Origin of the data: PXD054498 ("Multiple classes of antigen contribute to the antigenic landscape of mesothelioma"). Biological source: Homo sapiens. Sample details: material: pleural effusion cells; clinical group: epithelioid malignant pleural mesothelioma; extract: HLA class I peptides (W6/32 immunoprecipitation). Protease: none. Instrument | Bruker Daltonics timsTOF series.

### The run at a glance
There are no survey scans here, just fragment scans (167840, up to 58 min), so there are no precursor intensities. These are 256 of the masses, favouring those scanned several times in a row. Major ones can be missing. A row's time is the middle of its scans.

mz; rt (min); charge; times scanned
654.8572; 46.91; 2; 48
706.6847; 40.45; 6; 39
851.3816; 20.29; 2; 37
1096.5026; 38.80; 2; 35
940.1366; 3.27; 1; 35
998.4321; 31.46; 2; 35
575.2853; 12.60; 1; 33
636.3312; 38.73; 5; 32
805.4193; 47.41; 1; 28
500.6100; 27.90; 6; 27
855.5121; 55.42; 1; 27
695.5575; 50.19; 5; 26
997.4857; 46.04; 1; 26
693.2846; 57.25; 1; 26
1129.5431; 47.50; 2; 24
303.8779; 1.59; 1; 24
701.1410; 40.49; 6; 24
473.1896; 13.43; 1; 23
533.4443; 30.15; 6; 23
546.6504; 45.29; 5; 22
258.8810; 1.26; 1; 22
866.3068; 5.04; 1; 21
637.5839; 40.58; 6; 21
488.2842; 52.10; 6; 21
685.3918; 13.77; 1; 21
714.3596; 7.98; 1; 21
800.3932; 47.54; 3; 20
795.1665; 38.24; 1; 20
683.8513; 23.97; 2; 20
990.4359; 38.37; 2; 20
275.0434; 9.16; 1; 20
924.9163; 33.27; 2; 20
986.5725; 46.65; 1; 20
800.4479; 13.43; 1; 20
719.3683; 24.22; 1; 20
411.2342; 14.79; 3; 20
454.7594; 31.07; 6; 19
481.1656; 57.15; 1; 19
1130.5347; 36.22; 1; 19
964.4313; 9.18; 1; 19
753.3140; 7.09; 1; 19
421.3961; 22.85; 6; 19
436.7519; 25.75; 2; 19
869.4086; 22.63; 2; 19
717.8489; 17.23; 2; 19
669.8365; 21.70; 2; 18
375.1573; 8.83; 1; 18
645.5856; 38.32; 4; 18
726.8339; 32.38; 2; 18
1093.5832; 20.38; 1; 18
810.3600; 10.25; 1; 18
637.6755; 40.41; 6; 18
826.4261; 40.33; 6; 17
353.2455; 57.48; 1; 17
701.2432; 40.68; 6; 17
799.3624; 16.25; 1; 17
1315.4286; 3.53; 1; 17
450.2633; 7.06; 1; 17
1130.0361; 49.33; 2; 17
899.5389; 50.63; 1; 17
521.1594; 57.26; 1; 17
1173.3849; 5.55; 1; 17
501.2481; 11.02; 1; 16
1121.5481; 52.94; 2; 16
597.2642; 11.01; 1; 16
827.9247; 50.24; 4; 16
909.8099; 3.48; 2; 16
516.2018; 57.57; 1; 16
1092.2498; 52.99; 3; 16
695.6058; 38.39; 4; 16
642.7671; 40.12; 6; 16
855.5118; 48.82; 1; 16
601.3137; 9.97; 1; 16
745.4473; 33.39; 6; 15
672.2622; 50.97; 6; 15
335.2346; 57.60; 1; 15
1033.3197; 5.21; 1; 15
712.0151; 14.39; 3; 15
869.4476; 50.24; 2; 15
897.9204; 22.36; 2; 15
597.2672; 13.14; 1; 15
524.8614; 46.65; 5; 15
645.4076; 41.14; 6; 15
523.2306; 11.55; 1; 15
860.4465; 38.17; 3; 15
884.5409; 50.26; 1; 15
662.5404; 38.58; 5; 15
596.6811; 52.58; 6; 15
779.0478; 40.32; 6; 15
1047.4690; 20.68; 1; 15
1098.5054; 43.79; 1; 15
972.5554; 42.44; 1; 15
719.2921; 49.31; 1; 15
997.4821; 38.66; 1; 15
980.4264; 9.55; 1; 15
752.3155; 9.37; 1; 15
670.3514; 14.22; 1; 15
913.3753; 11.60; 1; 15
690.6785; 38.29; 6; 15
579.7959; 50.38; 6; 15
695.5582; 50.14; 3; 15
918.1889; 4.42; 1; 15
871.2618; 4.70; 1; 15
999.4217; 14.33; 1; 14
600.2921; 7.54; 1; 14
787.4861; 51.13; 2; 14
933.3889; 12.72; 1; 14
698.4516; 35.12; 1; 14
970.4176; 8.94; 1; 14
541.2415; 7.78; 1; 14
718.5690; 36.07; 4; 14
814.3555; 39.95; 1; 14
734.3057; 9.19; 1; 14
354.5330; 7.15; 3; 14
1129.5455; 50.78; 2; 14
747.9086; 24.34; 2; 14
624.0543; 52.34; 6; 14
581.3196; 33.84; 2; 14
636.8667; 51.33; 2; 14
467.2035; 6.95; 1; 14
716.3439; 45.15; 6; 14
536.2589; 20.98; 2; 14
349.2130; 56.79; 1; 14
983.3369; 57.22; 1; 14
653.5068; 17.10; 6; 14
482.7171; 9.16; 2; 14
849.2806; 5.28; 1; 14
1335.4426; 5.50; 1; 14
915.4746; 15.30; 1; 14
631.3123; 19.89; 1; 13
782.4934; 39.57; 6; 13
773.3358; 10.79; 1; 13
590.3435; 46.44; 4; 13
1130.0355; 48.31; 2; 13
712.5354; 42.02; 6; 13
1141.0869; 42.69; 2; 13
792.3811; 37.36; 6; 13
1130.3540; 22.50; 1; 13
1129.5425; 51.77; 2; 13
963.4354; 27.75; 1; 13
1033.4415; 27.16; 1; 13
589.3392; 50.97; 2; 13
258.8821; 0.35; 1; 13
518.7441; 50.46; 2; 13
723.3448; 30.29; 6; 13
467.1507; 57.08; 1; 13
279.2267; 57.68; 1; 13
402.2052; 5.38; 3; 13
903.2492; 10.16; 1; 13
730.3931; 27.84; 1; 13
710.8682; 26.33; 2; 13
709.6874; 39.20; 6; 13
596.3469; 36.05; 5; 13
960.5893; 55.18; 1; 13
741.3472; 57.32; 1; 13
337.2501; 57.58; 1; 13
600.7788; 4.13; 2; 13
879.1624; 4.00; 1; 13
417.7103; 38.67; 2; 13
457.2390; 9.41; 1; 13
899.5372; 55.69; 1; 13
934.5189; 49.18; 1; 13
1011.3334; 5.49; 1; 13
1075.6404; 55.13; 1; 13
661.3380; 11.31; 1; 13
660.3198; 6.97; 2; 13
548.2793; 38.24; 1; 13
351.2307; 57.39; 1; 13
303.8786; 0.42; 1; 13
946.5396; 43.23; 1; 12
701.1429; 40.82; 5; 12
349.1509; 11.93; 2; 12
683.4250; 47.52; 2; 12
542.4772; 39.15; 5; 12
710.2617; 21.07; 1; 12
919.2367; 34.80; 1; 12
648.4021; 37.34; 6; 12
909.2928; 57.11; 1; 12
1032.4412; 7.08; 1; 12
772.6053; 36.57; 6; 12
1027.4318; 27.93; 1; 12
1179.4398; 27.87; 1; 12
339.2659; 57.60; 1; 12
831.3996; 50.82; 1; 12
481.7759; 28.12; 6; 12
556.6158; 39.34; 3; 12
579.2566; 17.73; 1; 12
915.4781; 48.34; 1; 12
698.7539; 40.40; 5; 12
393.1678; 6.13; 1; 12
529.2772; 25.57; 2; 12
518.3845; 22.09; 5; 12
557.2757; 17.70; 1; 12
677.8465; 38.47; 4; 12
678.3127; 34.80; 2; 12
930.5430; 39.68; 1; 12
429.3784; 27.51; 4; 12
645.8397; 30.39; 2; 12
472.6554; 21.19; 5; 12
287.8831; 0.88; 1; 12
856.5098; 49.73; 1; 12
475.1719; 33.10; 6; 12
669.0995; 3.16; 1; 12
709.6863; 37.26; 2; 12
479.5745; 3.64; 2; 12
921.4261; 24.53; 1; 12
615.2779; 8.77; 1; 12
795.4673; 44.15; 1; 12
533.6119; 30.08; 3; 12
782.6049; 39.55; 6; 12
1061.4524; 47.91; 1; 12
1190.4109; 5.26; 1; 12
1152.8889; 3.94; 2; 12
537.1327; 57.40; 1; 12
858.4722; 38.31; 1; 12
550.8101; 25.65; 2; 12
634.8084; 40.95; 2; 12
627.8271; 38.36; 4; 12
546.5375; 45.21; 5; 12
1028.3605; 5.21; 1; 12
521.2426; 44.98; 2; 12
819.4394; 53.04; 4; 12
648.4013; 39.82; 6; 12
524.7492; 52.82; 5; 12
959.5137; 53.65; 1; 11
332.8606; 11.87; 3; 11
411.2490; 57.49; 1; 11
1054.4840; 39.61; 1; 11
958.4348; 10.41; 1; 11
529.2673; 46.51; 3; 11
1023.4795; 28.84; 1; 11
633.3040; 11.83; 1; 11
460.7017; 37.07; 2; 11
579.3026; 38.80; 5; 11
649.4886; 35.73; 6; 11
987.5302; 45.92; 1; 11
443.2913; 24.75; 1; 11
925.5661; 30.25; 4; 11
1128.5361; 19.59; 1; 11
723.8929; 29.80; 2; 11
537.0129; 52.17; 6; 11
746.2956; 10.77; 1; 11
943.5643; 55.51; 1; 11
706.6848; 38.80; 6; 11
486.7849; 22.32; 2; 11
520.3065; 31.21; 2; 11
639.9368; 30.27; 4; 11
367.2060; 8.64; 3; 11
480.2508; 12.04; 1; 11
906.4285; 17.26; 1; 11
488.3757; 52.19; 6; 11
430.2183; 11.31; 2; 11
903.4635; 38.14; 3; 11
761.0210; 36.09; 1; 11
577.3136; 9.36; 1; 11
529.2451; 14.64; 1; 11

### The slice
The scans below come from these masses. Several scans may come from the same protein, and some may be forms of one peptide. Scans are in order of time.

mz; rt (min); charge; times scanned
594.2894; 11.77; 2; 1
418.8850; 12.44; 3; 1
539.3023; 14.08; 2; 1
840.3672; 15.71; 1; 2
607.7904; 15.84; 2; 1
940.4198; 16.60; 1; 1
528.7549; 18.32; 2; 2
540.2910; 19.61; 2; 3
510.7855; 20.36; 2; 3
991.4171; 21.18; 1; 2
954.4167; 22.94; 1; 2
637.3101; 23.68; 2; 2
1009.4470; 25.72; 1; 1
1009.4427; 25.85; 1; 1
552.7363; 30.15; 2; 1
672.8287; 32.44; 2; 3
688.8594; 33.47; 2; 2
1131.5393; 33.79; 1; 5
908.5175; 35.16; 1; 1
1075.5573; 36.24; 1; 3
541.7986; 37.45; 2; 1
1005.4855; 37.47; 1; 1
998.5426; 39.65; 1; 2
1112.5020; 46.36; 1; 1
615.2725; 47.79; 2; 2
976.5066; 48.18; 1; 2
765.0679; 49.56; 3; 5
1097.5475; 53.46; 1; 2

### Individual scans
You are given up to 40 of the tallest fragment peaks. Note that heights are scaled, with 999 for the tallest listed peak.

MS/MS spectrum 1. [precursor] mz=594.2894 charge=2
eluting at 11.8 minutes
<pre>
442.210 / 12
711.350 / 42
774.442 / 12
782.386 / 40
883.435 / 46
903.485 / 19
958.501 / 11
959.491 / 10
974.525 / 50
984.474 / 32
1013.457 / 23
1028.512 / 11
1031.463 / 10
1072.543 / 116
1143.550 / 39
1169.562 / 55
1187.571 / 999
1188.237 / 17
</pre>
Matched peaks: y9 1072.543 | b9 1013.457 | y5-NH3 711.350 | y6-NH3 782.386 | y7-NH3 883.435 | y8-NH3 984.474 | b5-H2O 442.210 | parent 1187.571
Best hit: DATTASRFYR - tentative
From: Diacylglycerol kinase zeta (DGKZ, Q13574), if the peptide is right

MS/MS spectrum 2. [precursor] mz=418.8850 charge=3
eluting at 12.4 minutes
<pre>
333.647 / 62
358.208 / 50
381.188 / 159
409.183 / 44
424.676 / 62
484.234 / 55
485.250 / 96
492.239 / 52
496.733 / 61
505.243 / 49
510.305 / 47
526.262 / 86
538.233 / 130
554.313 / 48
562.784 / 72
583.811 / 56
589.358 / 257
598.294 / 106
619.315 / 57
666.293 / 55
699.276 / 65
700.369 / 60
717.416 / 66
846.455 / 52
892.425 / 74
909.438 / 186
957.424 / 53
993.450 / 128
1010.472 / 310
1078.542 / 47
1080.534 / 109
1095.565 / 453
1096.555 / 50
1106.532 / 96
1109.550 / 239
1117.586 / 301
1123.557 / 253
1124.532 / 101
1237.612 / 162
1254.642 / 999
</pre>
Matched peaks: y5 589.358 | y6 +Q 717.416 | y7 +E 846.455 | y9 +RD 1117.586 | b3 +HRD 409.183 | b4 +E 538.233 | b5 +Q 666.293 | b5++ 333.647 | b7 +SR 909.438 | b8 +T 1010.472 | b9 +L 1123.557 | y6-NH3 700.369 | b8-NH3 993.450 | b8-H2O++ 496.733 | b9-NH3 1106.532 | a3 381.188 | a9 1095.565 | parent 1254.642 | a9 M+1 1096.555
Best hit: HRDEQSRTLL - confident
From: Diacylglycerol kinase zeta (DGKZ, Q13574)

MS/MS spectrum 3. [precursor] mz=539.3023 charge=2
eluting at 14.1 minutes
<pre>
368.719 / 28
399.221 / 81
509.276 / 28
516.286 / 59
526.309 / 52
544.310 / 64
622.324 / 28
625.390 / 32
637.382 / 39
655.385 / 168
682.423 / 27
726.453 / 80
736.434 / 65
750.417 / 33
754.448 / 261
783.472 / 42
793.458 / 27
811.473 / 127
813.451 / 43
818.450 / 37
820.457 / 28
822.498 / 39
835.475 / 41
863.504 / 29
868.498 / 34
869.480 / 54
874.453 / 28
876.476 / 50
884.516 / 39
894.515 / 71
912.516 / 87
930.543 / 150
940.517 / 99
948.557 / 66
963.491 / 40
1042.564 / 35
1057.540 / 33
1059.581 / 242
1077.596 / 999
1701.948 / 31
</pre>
Matched peaks: y7 835.475 | y8 +I 948.557 | b5 655.385 | b6 +V 754.448 | b7 +G 811.473 | b8 +T 912.516 | y7-NH3 818.450 | y8-H2O 930.543 | b4-H2O 509.276 | b5-H2O 637.382 | b6-H2O 736.434 | b6-H2O++ 368.719 | b7-H2O 793.458 | b8-H2O 894.515 | a6 726.453 | a7 783.472 | a8 884.516 | parent 1077.596
Best hit: EIRQKVGTF - confident
From: Serine/arginine repetitive matrix protein 3 (SRRM3, A6NNA2)

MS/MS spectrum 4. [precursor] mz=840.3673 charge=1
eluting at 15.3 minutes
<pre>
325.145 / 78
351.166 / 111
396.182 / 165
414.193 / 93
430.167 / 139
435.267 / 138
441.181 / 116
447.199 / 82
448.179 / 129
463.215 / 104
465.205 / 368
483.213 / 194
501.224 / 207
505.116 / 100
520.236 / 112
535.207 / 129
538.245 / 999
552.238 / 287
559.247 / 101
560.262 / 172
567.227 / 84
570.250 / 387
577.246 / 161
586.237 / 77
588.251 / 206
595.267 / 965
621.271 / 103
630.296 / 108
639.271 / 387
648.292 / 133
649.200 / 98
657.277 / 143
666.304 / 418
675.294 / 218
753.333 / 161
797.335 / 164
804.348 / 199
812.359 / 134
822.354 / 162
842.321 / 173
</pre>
Matched peaks: y5 538.245 | y6 +G 595.267 | y7 +A 666.304 | y8 +S 753.333 | b6 501.224 | b7 +S 588.251 | b8 +S 675.294 | y5-H2O 520.236 | y6-H2O 577.246 | y7-H2O 648.292 | b6-H2O 483.213 | b7-H2O 570.250 | b8-H2O 657.277 | a7 560.262 | parent-H2O 822.354
Best hit: SSAGPTSSF - confident
From: Leucine-rich repeat-containing protein 61 (LRRC61, Q9BV99)

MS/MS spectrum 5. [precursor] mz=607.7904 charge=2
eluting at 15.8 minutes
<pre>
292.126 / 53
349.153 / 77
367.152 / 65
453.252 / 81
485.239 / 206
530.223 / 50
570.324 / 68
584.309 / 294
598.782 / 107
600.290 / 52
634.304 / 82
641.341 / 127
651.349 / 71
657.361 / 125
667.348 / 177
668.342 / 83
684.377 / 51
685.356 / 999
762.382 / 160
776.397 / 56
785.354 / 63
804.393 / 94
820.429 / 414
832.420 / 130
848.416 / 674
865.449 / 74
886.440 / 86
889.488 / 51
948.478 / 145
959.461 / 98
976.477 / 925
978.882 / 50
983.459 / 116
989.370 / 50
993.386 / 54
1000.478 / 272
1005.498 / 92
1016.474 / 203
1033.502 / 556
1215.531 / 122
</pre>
Matched peaks: y3 +QGY 367.152 | y4 +Y 530.223 | y7 +RVT 886.440 | y8 +N 1000.478 | b4 485.239 | b5 +V 584.309 | b6 +T 685.356 | b7 +Y 848.416 | b8 +Q 976.477 | b9 +G 1033.502 | y3-H2O 349.153 | y8-NH3 983.459 | b6-H2O 667.348 | b6-NH3 668.342 | b8-NH3 959.461 | b9-NH3 1016.474 | a6 657.361 | a7 820.429 | a8 948.478 | a9 1005.498 | parent-H2O++ 598.782 | internal-YQ 292.126
Best hit: DVNRVTYQGY - confident
From: NF-kappa-B inhibitor alpha (NFKBIA, P25963)

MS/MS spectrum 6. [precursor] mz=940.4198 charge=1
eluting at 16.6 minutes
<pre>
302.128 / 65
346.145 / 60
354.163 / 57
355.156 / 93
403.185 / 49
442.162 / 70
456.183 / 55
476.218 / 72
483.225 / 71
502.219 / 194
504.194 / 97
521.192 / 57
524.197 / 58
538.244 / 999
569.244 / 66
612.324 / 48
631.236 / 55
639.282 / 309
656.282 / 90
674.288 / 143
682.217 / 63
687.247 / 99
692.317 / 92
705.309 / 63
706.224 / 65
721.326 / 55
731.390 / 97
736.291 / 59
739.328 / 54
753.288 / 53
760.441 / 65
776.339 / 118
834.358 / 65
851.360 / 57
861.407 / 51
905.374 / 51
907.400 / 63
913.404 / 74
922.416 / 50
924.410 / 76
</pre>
Matched peaks: y3 +STF 354.163 | y5 +PS 538.244 | y6 +T 639.282 | b3 +TEA 302.128 | b4 +T 403.185 | b7 +PSS 674.288 | y7-H2O 692.317 | b6-H2O 569.244 | b7-H2O 656.282 | parent-H2O 922.416
Best hit: TEATPSSTF - confident
From: Oxidation resistance protein 1 (OXR1, Q8N573)

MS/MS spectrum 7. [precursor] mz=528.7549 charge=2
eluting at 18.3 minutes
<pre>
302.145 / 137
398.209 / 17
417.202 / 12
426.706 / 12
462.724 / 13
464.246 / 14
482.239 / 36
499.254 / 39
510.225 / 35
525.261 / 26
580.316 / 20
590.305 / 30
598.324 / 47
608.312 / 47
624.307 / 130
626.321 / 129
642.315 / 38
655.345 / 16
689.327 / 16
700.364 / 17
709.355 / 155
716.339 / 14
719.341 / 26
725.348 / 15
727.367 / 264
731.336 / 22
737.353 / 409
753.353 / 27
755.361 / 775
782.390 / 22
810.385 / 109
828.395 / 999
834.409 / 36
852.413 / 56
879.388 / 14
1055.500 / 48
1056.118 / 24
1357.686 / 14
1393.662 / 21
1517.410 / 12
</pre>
Matched peaks: y2 +PW 302.145 | y6 731.336 | y7 +P 828.395 | y8++ +V 464.246 | b6 626.321 | b7 +E 755.361 | b8 +P 852.413 | b8++ 426.706 | y7-H2O 810.385 | b6-H2O 608.312 | b7-H2O 737.353 | b8-H2O 834.409 | a6 598.324 | a7 727.367 | internal-PRGS 398.209 | internal-PRGSEP 624.307
Best hit: EVPRGSEPW - confident
From: NF-kappa-B inhibitor alpha (NFKBIA, P25963)

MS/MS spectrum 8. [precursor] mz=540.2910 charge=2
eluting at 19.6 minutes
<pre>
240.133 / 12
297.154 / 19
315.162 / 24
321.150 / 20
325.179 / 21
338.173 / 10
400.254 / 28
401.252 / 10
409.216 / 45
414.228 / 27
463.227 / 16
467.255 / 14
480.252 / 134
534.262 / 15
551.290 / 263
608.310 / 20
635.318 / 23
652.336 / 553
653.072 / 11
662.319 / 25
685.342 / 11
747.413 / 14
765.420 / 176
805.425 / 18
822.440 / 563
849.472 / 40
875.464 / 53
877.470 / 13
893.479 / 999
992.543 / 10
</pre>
Matched peaks: y3 +AYR 409.216 | y4 +A 480.252 | y5 +A 551.290 | y6 +T 652.336 | y7 +L 765.420 | y8 +G 822.440 | y9 +A 893.479 | y10 +V 992.543 | b4 315.162 | y2-NH3 321.150 | y4-NH3 463.227 | y5-NH3 534.262 | y7-H2O 747.413 | y9-H2O 875.464 | b3-H2O 240.133 | b4-H2O 297.154
Best hit: SVAGLTAAAYR - confident
From: NADH dehydrogenase [ubiquinone] 1 alpha subcomplex subunit 11 (NDUFA11, Q86Y39)

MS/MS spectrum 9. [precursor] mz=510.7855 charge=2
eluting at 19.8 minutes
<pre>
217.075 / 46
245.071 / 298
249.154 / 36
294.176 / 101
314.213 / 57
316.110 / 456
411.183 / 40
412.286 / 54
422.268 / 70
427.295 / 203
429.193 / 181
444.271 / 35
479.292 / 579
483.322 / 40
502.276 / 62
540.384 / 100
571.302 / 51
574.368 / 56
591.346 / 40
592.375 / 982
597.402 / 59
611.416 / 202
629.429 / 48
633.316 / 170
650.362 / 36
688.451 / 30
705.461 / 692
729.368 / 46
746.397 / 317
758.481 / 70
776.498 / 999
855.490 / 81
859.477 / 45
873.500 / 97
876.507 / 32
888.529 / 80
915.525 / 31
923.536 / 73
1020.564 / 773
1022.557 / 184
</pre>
Matched peaks: y2 +KF 294.176 | y3 +K 422.268 | y4 +G 479.292 | y5 +I 592.375 | y6 +L 705.461 | y7 +A 776.498 | b2 +DE 245.071 | b3 +A 316.110 | b4 +L 429.193 | b8 855.490 | y6-NH3 688.451 | y8-NH3 888.529 | y8-H2O++ 444.271 | b4-H2O 411.183 | a2 217.075 | parent-NH3++ 502.276 | parent 1020.564 | internal-GKK 314.213 | internal-LIGK 412.286 | internal-IGKK 427.295
Best hit: DEALIGKKF - confident
From: Chromodomain-helicase-DNA-binding protein 2 (CHD2, O14647)

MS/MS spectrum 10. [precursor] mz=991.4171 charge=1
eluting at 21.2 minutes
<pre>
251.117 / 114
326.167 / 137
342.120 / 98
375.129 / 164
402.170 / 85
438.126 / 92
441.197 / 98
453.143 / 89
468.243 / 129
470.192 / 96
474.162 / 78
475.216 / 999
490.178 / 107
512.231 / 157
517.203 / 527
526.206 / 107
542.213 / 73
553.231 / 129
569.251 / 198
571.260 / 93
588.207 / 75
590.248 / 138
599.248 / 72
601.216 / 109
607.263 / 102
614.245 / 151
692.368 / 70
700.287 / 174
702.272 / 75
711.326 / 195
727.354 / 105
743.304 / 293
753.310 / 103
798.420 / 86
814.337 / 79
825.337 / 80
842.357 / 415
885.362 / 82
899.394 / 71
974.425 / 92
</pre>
Matched peaks: y4 475.216 | y5 +D 590.248 | b4 402.170 | b5 +D 517.203 | b6 +P 614.245 | b7 +E 743.304 | b8 +V 842.357 | y6-H2O 700.287 | b8-NH3 825.337 | parent-NH3 974.425 | internal-PEV 326.167 | internal-DPE 342.120 | internal-MQD 375.129 | internal-DPEV 441.197
Best hit: AAMQDPEVM - confident
From: Putative protein FAM10A5 (ST13P5, Q8NFI4) (or a close relative)

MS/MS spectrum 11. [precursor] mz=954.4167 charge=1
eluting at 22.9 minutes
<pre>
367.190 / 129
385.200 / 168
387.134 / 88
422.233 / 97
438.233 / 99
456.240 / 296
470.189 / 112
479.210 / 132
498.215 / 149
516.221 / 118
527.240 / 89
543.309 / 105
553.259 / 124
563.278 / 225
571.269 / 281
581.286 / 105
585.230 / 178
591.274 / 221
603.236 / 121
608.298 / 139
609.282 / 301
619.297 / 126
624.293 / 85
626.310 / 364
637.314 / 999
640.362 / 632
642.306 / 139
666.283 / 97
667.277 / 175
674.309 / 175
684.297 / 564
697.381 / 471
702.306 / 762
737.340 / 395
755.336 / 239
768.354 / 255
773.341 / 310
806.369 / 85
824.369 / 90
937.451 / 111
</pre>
Matched peaks: y6 637.314 | y7 +M 768.354 | b6 603.236 | b7 +V 702.306 | b8 +A 773.341 | y6-H2O 619.297 | b6-H2O 585.230 | b7-H2O 684.297 | b8-H2O 755.336 | a7 674.309 | internal-PTSV 385.200 | internal-PTSVA 456.240
Best hit: GEMPTSVAY - confident
From: TRAF2 and NCK-interacting protein kinase (TNIK, Q9UKE5) (or a close relative)

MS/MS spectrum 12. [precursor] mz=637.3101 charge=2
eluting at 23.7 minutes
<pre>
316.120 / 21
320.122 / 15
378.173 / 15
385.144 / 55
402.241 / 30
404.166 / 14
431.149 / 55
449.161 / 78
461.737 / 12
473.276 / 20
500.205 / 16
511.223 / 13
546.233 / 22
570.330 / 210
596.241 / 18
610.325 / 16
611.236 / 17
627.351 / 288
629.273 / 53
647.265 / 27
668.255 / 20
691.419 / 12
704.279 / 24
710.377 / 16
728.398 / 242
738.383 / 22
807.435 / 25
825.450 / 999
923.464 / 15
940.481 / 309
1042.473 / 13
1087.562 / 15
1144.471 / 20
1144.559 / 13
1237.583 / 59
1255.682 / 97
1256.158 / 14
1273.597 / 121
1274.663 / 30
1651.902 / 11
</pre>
Matched peaks: y4 402.241 | y5 +A 473.276 | y6 +P 570.330 | y7 +G 627.351 | y8 +T 728.398 | y9 +P 825.450 | y10 +D 940.481 | y11 +F 1087.562 | y12 +G 1144.559 | b4 449.161 | b6 +PT 647.265 | b7 +G 704.279 | b11 1042.473 | y7-NH3 610.325 | y8-H2O 710.377 | y9-H2O 807.435 | y10-NH3 923.464 | y10-H2O++ 461.737 | b3-H2O 316.120 | b4-H2O 431.149 | parent 1273.597 | internal-GFD 320.122
Best hit: EGFDPTGPAGLGR - confident
From: Histone-lysine N-methyltransferase EHMT1 (EHMT1, Q9H9B1)

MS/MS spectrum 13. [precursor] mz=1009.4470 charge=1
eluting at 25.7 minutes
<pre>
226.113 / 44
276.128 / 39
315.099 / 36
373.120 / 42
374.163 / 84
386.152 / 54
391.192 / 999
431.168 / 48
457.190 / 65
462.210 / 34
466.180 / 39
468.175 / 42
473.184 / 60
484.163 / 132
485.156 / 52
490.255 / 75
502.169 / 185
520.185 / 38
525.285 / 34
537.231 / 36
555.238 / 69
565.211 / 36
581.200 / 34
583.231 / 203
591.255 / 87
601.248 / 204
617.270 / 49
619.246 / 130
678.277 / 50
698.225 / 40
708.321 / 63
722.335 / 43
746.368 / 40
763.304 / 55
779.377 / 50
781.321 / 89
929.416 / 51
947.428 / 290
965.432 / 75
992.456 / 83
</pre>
Matched peaks: y3 +PQF 391.192 | y4 +V 490.255 | b5 520.185 | b6 +V 619.246 | b5-H2O 502.169 | b6-H2O 601.248 | a6 591.255 | parent-NH3 992.456
Best hit: SEDSTVPQF - tentative / DSTESVPQF - doubtful
More than one sequence is compatible with the scan.
From: E3 ubiquitin-protein ligase COP1 (COP1, Q8NHY2), if the peptide is right

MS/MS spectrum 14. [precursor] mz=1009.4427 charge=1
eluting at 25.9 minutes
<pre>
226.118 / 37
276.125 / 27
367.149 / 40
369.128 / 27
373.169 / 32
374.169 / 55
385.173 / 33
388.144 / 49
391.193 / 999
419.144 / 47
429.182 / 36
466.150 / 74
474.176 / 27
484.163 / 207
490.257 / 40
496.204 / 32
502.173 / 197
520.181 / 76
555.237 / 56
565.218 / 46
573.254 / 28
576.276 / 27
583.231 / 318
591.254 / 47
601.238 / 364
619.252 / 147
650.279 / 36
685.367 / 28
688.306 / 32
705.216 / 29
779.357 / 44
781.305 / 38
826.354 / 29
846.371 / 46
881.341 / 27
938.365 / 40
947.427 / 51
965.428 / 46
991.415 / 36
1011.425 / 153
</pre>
Matched peaks: y3 +PQF 391.193 | y4 +V 490.257 | b4 419.144 | b5 +T 520.181 | b6 +V 619.252 | b5-H2O 502.173 | b6-H2O 601.238 | b8-H2O 826.354 | a6 591.254 | parent-H2O 991.415 | internal-PQ 226.118
Best hit: SEDSTVPQF - leaning / DSTESVPQF - doubtful
More than one sequence is compatible with the scan.
From: E3 ubiquitin-protein ligase COP1 (COP1, Q8NHY2), if the peptide is right

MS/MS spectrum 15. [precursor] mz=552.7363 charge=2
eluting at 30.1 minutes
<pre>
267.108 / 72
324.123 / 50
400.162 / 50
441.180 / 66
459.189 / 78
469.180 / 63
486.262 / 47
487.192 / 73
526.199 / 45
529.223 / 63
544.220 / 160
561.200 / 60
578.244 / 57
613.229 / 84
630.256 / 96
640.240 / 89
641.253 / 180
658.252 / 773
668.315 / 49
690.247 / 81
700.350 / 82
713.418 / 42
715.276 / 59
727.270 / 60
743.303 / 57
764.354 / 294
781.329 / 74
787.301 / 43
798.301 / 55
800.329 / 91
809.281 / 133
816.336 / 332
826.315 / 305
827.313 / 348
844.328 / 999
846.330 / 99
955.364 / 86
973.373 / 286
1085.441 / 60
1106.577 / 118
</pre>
Matched peaks: y6 781.329 | b2 +EH 267.108 | b3 +G 324.123 | b4 +Y 487.192 | b5 +G 544.220 | b6 +N 658.252 | b7 +W 844.328 | b8 +E 973.373 | b4-H2O 469.180 | b5-H2O 526.199 | b6-H2O 640.240 | b7-H2O 826.315 | b7-NH3 827.313 | b8-H2O 955.364 | a4 459.189 | a6 630.256 | a7 816.336
Best hit: EHGYGNWEL - confident
From: Chromodomain-helicase-DNA-binding protein 2 (CHD2, O14647)

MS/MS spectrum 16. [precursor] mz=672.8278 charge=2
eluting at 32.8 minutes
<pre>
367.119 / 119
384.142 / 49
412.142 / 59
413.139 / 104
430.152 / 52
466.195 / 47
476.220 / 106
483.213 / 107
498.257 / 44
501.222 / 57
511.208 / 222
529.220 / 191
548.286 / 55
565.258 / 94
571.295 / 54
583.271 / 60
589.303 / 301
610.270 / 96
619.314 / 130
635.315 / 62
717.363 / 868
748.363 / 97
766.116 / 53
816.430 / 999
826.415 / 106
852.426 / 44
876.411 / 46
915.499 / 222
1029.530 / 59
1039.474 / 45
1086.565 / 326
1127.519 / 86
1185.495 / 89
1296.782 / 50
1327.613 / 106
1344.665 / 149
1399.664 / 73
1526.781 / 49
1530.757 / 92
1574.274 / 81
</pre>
Matched peaks: y3 +DRW 476.220 | y4 +L 589.303 | y5 +Q 717.363 | y6 +V 816.430 | y7 +V 915.499 | y8 +N 1029.530 | y9 +G 1086.565 | b4 430.152 | b5 +V 529.220 | y4-H2O 571.295 | b4-H2O 412.142 | b5-H2O 511.208 | b6-H2O 610.270 | a5 501.222
Best hit: EEGNVVQLDRW - confident
From: Diacylglycerol kinase zeta (DGKZ, Q13574)

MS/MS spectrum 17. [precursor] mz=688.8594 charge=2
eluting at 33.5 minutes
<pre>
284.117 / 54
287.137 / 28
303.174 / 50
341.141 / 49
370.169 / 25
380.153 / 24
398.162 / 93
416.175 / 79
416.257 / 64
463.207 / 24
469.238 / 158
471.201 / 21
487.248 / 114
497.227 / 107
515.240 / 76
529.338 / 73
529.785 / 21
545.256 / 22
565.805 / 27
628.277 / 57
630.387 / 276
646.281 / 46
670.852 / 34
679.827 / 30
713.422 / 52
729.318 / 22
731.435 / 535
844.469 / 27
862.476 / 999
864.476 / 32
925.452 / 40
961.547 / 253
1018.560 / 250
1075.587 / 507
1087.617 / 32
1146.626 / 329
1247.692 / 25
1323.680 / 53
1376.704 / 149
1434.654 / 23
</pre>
Matched peaks: y2 +QR 303.174 | y3 +I 416.257 | y4 +L 529.338 | y5 +T 630.387 | y6 +T 731.435 | y7 +M 862.476 | y8 +V 961.547 | y9 +G 1018.560 | y10 +G 1075.587 | y11 +A 1146.626 | b5 416.175 | b6 +V 515.240 | b7 +M 646.281 | y6-H2O 713.422 | y7-H2O 844.469 | y10-NH3++ 529.785 | b3-H2O 284.117 | b4-H2O 341.141 | b5-H2O 398.162 | b6-H2O 497.227 | b7-H2O 628.277 | b8-H2O 729.318 | a6 487.248 | parent 1376.704 | internal-TAGG 287.137
Best hit: ETAGGVMTTLIQR - confident
From: Heat shock 70 kDa protein 6 (HSPA6, P17066)

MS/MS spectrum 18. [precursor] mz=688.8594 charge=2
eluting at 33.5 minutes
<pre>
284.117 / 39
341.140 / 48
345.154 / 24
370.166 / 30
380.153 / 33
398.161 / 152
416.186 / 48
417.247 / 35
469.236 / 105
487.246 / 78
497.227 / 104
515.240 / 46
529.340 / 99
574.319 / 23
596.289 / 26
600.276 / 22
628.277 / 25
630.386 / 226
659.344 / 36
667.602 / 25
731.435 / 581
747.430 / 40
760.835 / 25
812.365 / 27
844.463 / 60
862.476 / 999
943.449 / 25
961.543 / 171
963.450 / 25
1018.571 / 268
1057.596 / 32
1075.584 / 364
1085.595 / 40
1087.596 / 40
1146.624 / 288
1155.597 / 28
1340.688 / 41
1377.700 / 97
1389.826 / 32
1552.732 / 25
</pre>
The same precursor as scan 17 and at about the same time. Shared peaks include scan 17's y4, y5, y6, y7, y8, y9, y10 and y11.
Matched peaks: y4 529.340 | y5 +T 630.386 | y6 +T 731.435 | y7 +M 862.476 | y8 +V 961.543 | y9 +G 1018.571 | y10 +G 1075.584 | y11 +A 1146.624 | b6 515.240 | y7-H2O 844.463 | b3-H2O 284.117 | b4-H2O 341.140 | b5-H2O 398.161 | b6-H2O 497.227 | b7-H2O 628.277 | b10-H2O 943.449 | a6 487.246 | internal-GGVM 345.154
Best hit: ETAGGVMTTLIQR - confident
From: Heat shock 70 kDa protein 6 (HSPA6, P17066)

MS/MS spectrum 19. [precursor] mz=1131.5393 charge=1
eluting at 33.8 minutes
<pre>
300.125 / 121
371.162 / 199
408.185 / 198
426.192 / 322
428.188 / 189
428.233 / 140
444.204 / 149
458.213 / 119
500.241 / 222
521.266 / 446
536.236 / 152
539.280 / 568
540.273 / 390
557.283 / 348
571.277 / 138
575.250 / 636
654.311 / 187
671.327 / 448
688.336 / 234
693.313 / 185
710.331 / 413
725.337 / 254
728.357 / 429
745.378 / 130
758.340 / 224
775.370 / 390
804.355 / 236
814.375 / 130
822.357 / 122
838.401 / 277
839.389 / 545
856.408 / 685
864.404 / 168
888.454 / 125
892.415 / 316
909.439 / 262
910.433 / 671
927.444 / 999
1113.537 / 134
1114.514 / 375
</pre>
Matched peaks: y5 575.250 | y6 +I 688.336 | y7 +S 775.370 | y8 +I 888.454 | b4 444.204 | b5 +I 557.283 | b6 +N 671.327 | b7 +G 728.357 | b8 +Q 856.408 | b9 +A 927.444 | y7-NH3 758.340 | b5-H2O 539.280 | b5-NH3 540.273 | b6-NH3 654.311 | b7-H2O 710.331 | b8-H2O 838.401 | b8-NH3 839.389 | b9-H2O 909.439 | b9-NH3 910.433 | parent-H2O 1113.537 | parent-NH3 1114.514 | internal-NGQ 300.125 | internal-NGQA 371.162
Best hit: ENISINGQAW - confident
From: Kinetochore-associated protein NSL1 homolog (NSL1, Q96IY1)

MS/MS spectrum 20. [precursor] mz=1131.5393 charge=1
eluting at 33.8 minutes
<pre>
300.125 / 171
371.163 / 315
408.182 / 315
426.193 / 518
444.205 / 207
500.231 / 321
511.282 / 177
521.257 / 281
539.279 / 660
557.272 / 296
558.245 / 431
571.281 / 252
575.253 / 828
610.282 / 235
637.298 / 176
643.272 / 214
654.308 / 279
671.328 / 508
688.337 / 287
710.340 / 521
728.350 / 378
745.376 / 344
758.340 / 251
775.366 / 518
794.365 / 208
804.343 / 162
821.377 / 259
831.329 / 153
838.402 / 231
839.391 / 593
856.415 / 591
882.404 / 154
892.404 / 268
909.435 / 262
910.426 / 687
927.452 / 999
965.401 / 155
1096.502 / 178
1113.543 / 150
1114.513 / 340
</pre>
The same precursor as scan 19 and at about the same time. Shared peaks include that scan's b4, b6, b7, b8, b9, y5, y6 and y7.
Matched peaks: y5 575.253 | y6 +I 688.337 | y7 +S 775.366 | b4 444.205 | b6 +IN 671.328 | b7 +G 728.350 | b8 +Q 856.415 | b9 +A 927.452 | y7-NH3 758.340 | b5-H2O 539.279 | b6-NH3 654.308 | b7-H2O 710.340 | b8-H2O 838.402 | b8-NH3 839.391 | b9-H2O 909.435 | b9-NH3 910.426 | parent-NH3 1114.513 | internal-NGQ 300.125 | internal-NGQA 371.163
Best hit: ENISINGQAW - confident
From: Kinetochore-associated protein NSL1 homolog (NSL1, Q96IY1)

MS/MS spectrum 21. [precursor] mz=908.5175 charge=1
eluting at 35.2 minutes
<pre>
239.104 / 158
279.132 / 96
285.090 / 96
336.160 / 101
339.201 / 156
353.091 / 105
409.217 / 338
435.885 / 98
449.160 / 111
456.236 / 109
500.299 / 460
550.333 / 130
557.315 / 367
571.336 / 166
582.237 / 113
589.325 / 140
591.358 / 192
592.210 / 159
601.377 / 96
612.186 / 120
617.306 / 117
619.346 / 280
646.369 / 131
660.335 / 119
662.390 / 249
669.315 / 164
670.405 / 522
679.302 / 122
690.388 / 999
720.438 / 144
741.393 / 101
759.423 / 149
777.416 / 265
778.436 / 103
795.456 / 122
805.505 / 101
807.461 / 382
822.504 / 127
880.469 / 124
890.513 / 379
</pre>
Matched peaks: y5 500.299 | y6 +G 557.315 | y7 +L 670.405 | y8 +H 807.461 | b2 +TH 239.104 | b4 +LG 409.217 | b6 +PL 619.346 | b7 +A 690.388 | b8 +S 777.416 | b8-H2O 759.423 | a6 591.358 | a7 662.390 | parent-H2O 890.513 | internal-GPLA 339.201
Best hit: THLGPLASL - confident
From: Leucine-rich repeat-containing protein 61 (LRRC61, Q9BV99)

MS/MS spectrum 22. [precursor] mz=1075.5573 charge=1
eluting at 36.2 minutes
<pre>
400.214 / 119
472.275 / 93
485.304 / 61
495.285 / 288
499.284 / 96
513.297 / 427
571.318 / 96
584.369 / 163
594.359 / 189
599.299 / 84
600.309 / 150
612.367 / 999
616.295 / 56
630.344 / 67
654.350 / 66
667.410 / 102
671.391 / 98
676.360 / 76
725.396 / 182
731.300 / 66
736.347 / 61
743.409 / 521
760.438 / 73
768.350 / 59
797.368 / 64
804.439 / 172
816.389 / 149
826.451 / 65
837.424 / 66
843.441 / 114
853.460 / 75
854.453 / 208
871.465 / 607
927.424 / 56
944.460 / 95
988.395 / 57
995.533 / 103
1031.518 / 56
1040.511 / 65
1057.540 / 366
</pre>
Matched peaks: y6 804.439 | b4 400.214 | b5 +L 513.297 | b6 +V 612.367 | b7 +M 743.409 | b8 +Q 871.465 | b5-H2O 495.285 | b6-H2O 594.359 | b7-H2O 725.396 | b8-H2O 853.460 | a5 485.304 | a6 584.369 | parent-H2O 1057.540
Best hit: EAAKLVMQW - confident
From: Protein zyg-11 homolog B (ZYG11B, Q9C0D3)

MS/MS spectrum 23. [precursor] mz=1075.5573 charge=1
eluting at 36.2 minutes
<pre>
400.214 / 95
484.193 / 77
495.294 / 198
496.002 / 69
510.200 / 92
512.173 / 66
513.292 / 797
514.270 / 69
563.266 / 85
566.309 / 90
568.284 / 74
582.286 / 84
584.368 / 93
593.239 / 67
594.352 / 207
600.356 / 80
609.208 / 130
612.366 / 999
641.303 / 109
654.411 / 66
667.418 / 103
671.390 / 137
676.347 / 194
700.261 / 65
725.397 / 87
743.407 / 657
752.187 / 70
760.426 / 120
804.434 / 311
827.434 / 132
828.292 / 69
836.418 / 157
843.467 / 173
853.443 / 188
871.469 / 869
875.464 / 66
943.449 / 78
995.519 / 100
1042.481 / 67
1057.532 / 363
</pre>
The same precursor as scan 22 and at about the same time. Shared peaks include scan 22's b4, b5, b6, b7, b8 and y6.
Matched peaks: y4 563.266 | y5 +L 676.347 | y6 +K 804.434 | y7 +A 875.464 | b4 400.214 | b5 +L 513.292 | b6 +V 612.366 | b7 +M 743.407 | b8 +Q 871.469 | b5-H2O 495.294 | b6-H2O 594.352 | b7-H2O 725.397 | b8-H2O 853.443 | a6 584.368 | a8 843.467 | parent-H2O 1057.532
Best hit: EAAKLVMQW - confident
From: Protein zyg-11 homolog B (ZYG11B, Q9C0D3)

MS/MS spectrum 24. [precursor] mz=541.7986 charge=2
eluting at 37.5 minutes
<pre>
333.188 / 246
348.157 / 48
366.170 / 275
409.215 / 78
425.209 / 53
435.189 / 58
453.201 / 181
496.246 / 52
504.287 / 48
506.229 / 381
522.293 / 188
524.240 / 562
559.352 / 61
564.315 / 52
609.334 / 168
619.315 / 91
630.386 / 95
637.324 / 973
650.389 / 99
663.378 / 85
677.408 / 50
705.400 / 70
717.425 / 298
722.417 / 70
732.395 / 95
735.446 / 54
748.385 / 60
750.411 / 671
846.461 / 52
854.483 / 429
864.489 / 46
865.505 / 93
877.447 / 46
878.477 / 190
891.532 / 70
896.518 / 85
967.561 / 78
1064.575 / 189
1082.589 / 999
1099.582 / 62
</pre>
Matched peaks: y2 +KW 333.188 | y4 +IL 559.352 | y5 +A 630.386 | y6 +S 717.425 | y7 +H 854.483 | y8 +L 967.561 | b3 +DLH 366.170 | b4 +S 453.201 | b5 +A 524.240 | b6 +I 637.324 | b7 +L 750.411 | b8 +K 878.477 | b3-H2O 348.157 | b4-H2O 435.189 | b5-H2O 506.229 | b6-H2O 619.315 | b7-H2O 732.395 | a4 425.209 | a5 496.246 | a6 609.334 | a7 722.417 | parent 1082.589 | internal-LHSA 409.215
Best hit: DLHSAILKW - confident
From: Protein zyg-11 homolog B (ZYG11B, Q9C0D3)

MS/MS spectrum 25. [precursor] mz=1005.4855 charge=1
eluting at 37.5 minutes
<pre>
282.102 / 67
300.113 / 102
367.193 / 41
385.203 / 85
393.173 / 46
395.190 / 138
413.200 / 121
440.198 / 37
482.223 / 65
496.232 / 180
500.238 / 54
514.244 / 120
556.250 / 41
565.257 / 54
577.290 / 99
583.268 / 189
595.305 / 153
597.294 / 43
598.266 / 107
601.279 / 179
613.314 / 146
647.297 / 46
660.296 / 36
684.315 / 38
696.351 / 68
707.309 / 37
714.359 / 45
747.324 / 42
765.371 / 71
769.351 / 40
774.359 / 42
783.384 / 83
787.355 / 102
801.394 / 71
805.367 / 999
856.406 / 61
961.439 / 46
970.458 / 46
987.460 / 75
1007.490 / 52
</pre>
Matched peaks: y3 +TSW 393.173 | y7 805.367 | b4 413.200 | b6 +SI 613.314 | b7 +T 714.359 | b8 +S 801.394 | y7-H2O 787.355 | b4-H2O 395.190 | b5-H2O 482.223 | b6-H2O 595.305 | b7-H2O 696.351 | b8-H2O 783.384 | a4 385.203 | internal-PDS-H2O 282.102 | internal-PDS 300.113 | internal-PDSIT 514.244 | internal-PDSITS 601.279
Best hit: TVPDSITSW - confident
From: CD109 antigen (CD109, Q6YHK3)

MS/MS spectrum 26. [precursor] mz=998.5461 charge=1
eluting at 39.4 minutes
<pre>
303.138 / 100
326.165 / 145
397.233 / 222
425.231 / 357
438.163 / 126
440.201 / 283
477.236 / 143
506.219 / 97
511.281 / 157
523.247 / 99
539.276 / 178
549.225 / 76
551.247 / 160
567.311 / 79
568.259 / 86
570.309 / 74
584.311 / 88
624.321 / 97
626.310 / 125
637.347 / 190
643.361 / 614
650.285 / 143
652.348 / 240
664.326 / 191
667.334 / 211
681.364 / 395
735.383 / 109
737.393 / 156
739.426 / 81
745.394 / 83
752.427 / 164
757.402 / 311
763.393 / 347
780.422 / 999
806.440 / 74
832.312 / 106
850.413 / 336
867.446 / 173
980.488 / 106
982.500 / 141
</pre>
Matched peaks: y6 643.361 | y7 +N 757.402 | b5 568.259 | b6 +L 681.364 | b7 +V 780.422 | b8 +S 867.446 | b5-NH3 551.247 | b6-NH3 664.326 | b7-NH3 763.393 | b8-NH3 850.413 | a7 752.427 | internal-PDL 326.165 | internal-PDLV 425.231
Best hit: LQNPDLVSL - confident
From: NF-kappa-B inhibitor alpha (NFKBIA, P25963)

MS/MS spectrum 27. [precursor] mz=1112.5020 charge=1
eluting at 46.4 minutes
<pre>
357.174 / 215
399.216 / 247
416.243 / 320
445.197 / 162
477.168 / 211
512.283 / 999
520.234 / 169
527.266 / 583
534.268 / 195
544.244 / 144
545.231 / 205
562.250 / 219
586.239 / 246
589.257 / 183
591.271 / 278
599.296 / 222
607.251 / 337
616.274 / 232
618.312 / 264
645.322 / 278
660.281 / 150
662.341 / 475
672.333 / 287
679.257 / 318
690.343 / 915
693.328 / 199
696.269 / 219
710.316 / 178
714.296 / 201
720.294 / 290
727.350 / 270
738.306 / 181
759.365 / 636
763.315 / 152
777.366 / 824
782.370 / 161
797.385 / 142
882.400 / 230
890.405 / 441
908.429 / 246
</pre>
Matched peaks: y4 586.239 | y5 +Q 714.296 | b4 399.216 | b5 +Q 527.266 | b6 +Y 690.343 | b7 +S 777.366 | b8 +M 908.429 | y5-H2O 696.269 | b6-H2O 672.333 | b7-H2O 759.365 | b8-H2O 890.405 | a6 662.341 | internal-LDQ 357.174 | internal-LDQY 520.234
Best hit: AVLDQYSMW - fairly confident
From: Ubiquitin carboxyl-terminal hydrolase MINDY-3 (MINDY3, Q9H8M7)

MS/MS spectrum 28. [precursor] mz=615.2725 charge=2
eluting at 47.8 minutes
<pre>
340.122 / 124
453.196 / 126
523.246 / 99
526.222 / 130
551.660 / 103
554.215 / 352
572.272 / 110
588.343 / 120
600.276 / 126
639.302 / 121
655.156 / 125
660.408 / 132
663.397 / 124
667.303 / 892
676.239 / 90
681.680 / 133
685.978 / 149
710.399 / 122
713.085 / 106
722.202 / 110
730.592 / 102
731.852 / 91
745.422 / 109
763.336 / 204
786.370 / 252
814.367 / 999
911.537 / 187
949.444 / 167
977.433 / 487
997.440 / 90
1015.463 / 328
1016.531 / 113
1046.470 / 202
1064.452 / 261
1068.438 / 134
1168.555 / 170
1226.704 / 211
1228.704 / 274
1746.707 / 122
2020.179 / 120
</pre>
Matched peaks: y8 1015.463 | b5 554.215 | b6 +L 667.303 | b7 +F 814.367 | b8 +Y 977.433 | b9 +S 1064.452 | y8-H2O 997.440 | b9-H2O 1046.470 | a5 526.222 | a6 639.302 | a7 786.370 | a8 949.444 | internal-SDH 340.122
Best hit: DVSDHLFYSF - confident
From: Cadherin EGF LAG seven-pass G-type receptor 3 (CELSR3, Q9NYQ7)

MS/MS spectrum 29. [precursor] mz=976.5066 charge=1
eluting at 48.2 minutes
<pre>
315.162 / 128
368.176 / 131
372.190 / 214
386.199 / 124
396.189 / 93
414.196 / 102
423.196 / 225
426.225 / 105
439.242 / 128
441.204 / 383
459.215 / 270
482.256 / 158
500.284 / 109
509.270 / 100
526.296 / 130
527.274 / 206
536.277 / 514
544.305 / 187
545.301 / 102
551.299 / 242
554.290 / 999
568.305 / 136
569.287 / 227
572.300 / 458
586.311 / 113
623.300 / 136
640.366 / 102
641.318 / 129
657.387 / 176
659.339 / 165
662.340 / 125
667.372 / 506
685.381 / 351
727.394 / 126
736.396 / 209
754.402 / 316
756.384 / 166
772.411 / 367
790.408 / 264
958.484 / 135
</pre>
Matched peaks: y6 662.340 | y7 +Q 790.408 | b3 +SVQ 315.162 | b4 +G 372.190 | b5 +S 459.215 | b6 +L 572.300 | b7 +L 685.381 | b8 +S 772.411 | y4-H2O 500.284 | b5-H2O 441.204 | b6-H2O 554.290 | b7-H2O 667.372 | b8-H2O 754.402 | a6 544.305 | a7 657.387 | parent-H2O 958.484 | internal-QGSL 386.199 | a6 M+1 545.301
Best hit: SVQGSLLSW - confident
From: Zinc finger ZZ-type and EF-hand domain-containing protein 1 (ZZEF1, O43149)

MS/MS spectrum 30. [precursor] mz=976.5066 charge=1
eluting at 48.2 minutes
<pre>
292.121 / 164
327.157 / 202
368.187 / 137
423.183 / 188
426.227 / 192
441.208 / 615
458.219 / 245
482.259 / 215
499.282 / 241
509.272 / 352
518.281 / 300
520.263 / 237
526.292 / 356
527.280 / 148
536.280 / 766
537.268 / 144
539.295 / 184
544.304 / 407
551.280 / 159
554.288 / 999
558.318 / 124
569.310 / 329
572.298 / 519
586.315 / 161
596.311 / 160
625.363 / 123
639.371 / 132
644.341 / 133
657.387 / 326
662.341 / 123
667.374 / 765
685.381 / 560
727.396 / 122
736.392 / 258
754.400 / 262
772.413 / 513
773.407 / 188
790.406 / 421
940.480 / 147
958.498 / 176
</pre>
Same precursor as scan 29 and at about the same time. The peaks in common include scan 29's b6, b7, b8, y6 and y7.
Matched peaks: y2 +SW 292.121 | y4 +LL 518.281 | y6 +GS 662.341 | y7 +Q 790.406 | b6 572.298 | b7 +L 685.381 | b8 +S 772.413 | y6-H2O 644.341 | b5-H2O 441.208 | b6-H2O 554.288 | b7-H2O 667.374 | b8-H2O 754.400 | a6 544.304 | a7 657.387 | parent-H2O 958.498 | b8 M+1 773.407
Best hit: SVQGSLLSW - confident
From: Zinc finger ZZ-type and EF-hand domain-containing protein 1 (ZZEF1, O43149)

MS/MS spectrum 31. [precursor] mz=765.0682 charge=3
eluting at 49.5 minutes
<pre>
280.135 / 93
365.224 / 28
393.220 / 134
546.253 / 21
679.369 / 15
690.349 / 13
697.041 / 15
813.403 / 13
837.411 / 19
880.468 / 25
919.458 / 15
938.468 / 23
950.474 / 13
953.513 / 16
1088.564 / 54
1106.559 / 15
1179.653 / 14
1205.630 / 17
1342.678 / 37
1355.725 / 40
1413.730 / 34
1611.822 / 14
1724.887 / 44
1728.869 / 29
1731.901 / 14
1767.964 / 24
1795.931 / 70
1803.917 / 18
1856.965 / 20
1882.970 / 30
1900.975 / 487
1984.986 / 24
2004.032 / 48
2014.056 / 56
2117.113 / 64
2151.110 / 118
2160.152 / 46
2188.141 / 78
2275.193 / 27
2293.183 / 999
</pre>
Matched peaks: none made
Best hit: no reliable match
A peptide near this m/z would explain some peaks: AAHLPAEFTPAVHASLDKFLAS, 3+, precursor 765.07. Ions: b4 393.220 | b7 690.349 | y8 880.468 | b9 938.468 | y10 1088.564 | b11 1106.559 | b12 1205.630 | b13 1342.678 | y13 1355.725 | b14 1413.730 | b17 1728.869 | y17 1803.917 | b18 1856.965 | y18 1900.975 | b19 2004.032 | y19 2014.056 | b20 2117.113 | y20 2151.110 | b21 2188.141

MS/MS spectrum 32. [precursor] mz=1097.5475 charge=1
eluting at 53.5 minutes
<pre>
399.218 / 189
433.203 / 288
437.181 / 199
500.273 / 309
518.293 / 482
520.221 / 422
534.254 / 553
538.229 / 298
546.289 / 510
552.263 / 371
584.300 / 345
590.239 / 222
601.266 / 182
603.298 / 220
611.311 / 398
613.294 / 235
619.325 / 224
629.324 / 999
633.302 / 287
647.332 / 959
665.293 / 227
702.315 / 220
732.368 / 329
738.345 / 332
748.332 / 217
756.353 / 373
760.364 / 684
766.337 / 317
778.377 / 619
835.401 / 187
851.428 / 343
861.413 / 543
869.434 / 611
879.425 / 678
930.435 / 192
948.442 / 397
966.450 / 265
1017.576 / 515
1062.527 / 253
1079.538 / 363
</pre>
Matched peaks: y5 552.263 | y7 +GF 756.353 | y8 +I 869.434 | b4 399.218 | b5 +F 546.289 | b6 +T 647.332 | b7 +M 778.377 | b8 +T 879.425 | b9 +S 966.450 | y4-H2O 433.203 | y5-H2O 534.254 | y7-H2O 738.345 | y8-H2O 851.428 | b6-H2O 629.324 | b7-H2O 760.364 | b8-H2O 861.413 | b9-H2O 948.442 | a5 518.293 | parent-H2O 1079.538 | internal-GFTM 437.181
Best hit: EVIGFTMTSL - confident
From: Diacylglycerol kinase zeta (DGKZ, Q13574)

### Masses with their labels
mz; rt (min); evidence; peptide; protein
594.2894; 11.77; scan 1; DATTASRFYR (uncertain); DGKZ, if the peptide is right
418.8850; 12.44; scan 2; HRDEQSRTLL; DGKZ
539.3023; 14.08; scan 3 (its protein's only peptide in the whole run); EIRQKVGTF; SRRM3 (rests on one peptide)
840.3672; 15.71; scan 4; SSAGPTSSF; LRRC61
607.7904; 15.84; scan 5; DVNRVTYQGY; NFKBIA
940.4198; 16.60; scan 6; TEATPSSTF; OXR1
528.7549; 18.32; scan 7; EVPRGSEPW; NFKBIA
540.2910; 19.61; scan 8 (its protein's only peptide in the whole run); SVAGLTAAAYR; NDUFA11 (rests on one peptide)
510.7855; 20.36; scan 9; DEALIGKKF; CHD2
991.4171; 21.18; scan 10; AAMQDPEVM; ST13P5 (or a close relative)
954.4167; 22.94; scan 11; GEMPTSVAY; TNIK (or a close relative)
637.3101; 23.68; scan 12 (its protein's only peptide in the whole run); EGFDPTGPAGLGR; EHMT1 (rests on one peptide)
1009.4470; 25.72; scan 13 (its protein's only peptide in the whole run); SEDSTVPQF (uncertain); COP1, if the peptide is right (rests on one peptide)
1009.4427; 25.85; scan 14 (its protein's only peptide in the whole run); SEDSTVPQF (uncertain); COP1, if the peptide is right (rests on one peptide)
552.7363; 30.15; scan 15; EHGYGNWEL; CHD2
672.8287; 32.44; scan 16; EEGNVVQLDRW; DGKZ
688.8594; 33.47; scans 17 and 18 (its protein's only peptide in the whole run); ETAGGVMTTLIQR; HSPA6 (rests on one peptide)
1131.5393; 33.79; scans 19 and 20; ENISINGQAW; NSL1
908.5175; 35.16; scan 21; THLGPLASL; LRRC61
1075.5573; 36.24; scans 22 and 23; EAAKLVMQW; ZYG11B
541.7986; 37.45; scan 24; DLHSAILKW; ZYG11B
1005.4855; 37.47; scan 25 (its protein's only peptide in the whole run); TVPDSITSW; CD109 (rests on one peptide)
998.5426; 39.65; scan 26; LQNPDLVSL; NFKBIA
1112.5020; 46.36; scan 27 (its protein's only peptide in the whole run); AVLDQYSMW; MINDY3 (rests on one peptide)
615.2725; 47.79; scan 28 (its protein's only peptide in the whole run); DVSDHLFYSF; CELSR3 (rests on one peptide)
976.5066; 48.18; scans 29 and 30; SVQGSLLSW; ZZEF1
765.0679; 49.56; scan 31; unknown; -
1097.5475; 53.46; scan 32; EVIGFTMTSL; DGKZ

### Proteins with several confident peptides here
- Scans 2, 16 and 32: 3 peptides of Diacylglycerol kinase zeta (DGKZ, Q13574). These scans cover residues 409-419, 560-569 and 818-827 of its 928 residues. Scan 1 may belong here too.
- Scans 4 and 21: 2 peptides of Leucine-rich repeat-containing protein 61 (LRRC61, Q9BV99). These scans cover residues 66-74 and 249-257 of its 259 residues.
- Scans 5, 7 and 26: 3 peptides of NF-kappa-B inhibitor alpha (NFKBIA, P25963). These scans cover residues 58-66, 227-235 and 242-251 of its 317 residues.
- Scans 9 and 15: 2 peptides of Chromodomain-helicase-DNA-binding protein 2 (CHD2, O14647). These scans cover residues 429-437 and 1275-1283 of its 1828 residues.
- Scans 22, 23 and 24: 2 peptides of Protein zyg-11 homolog B (ZYG11B, Q9C0D3). These scans cover residues 447-455 and 630-638 of its 744 residues.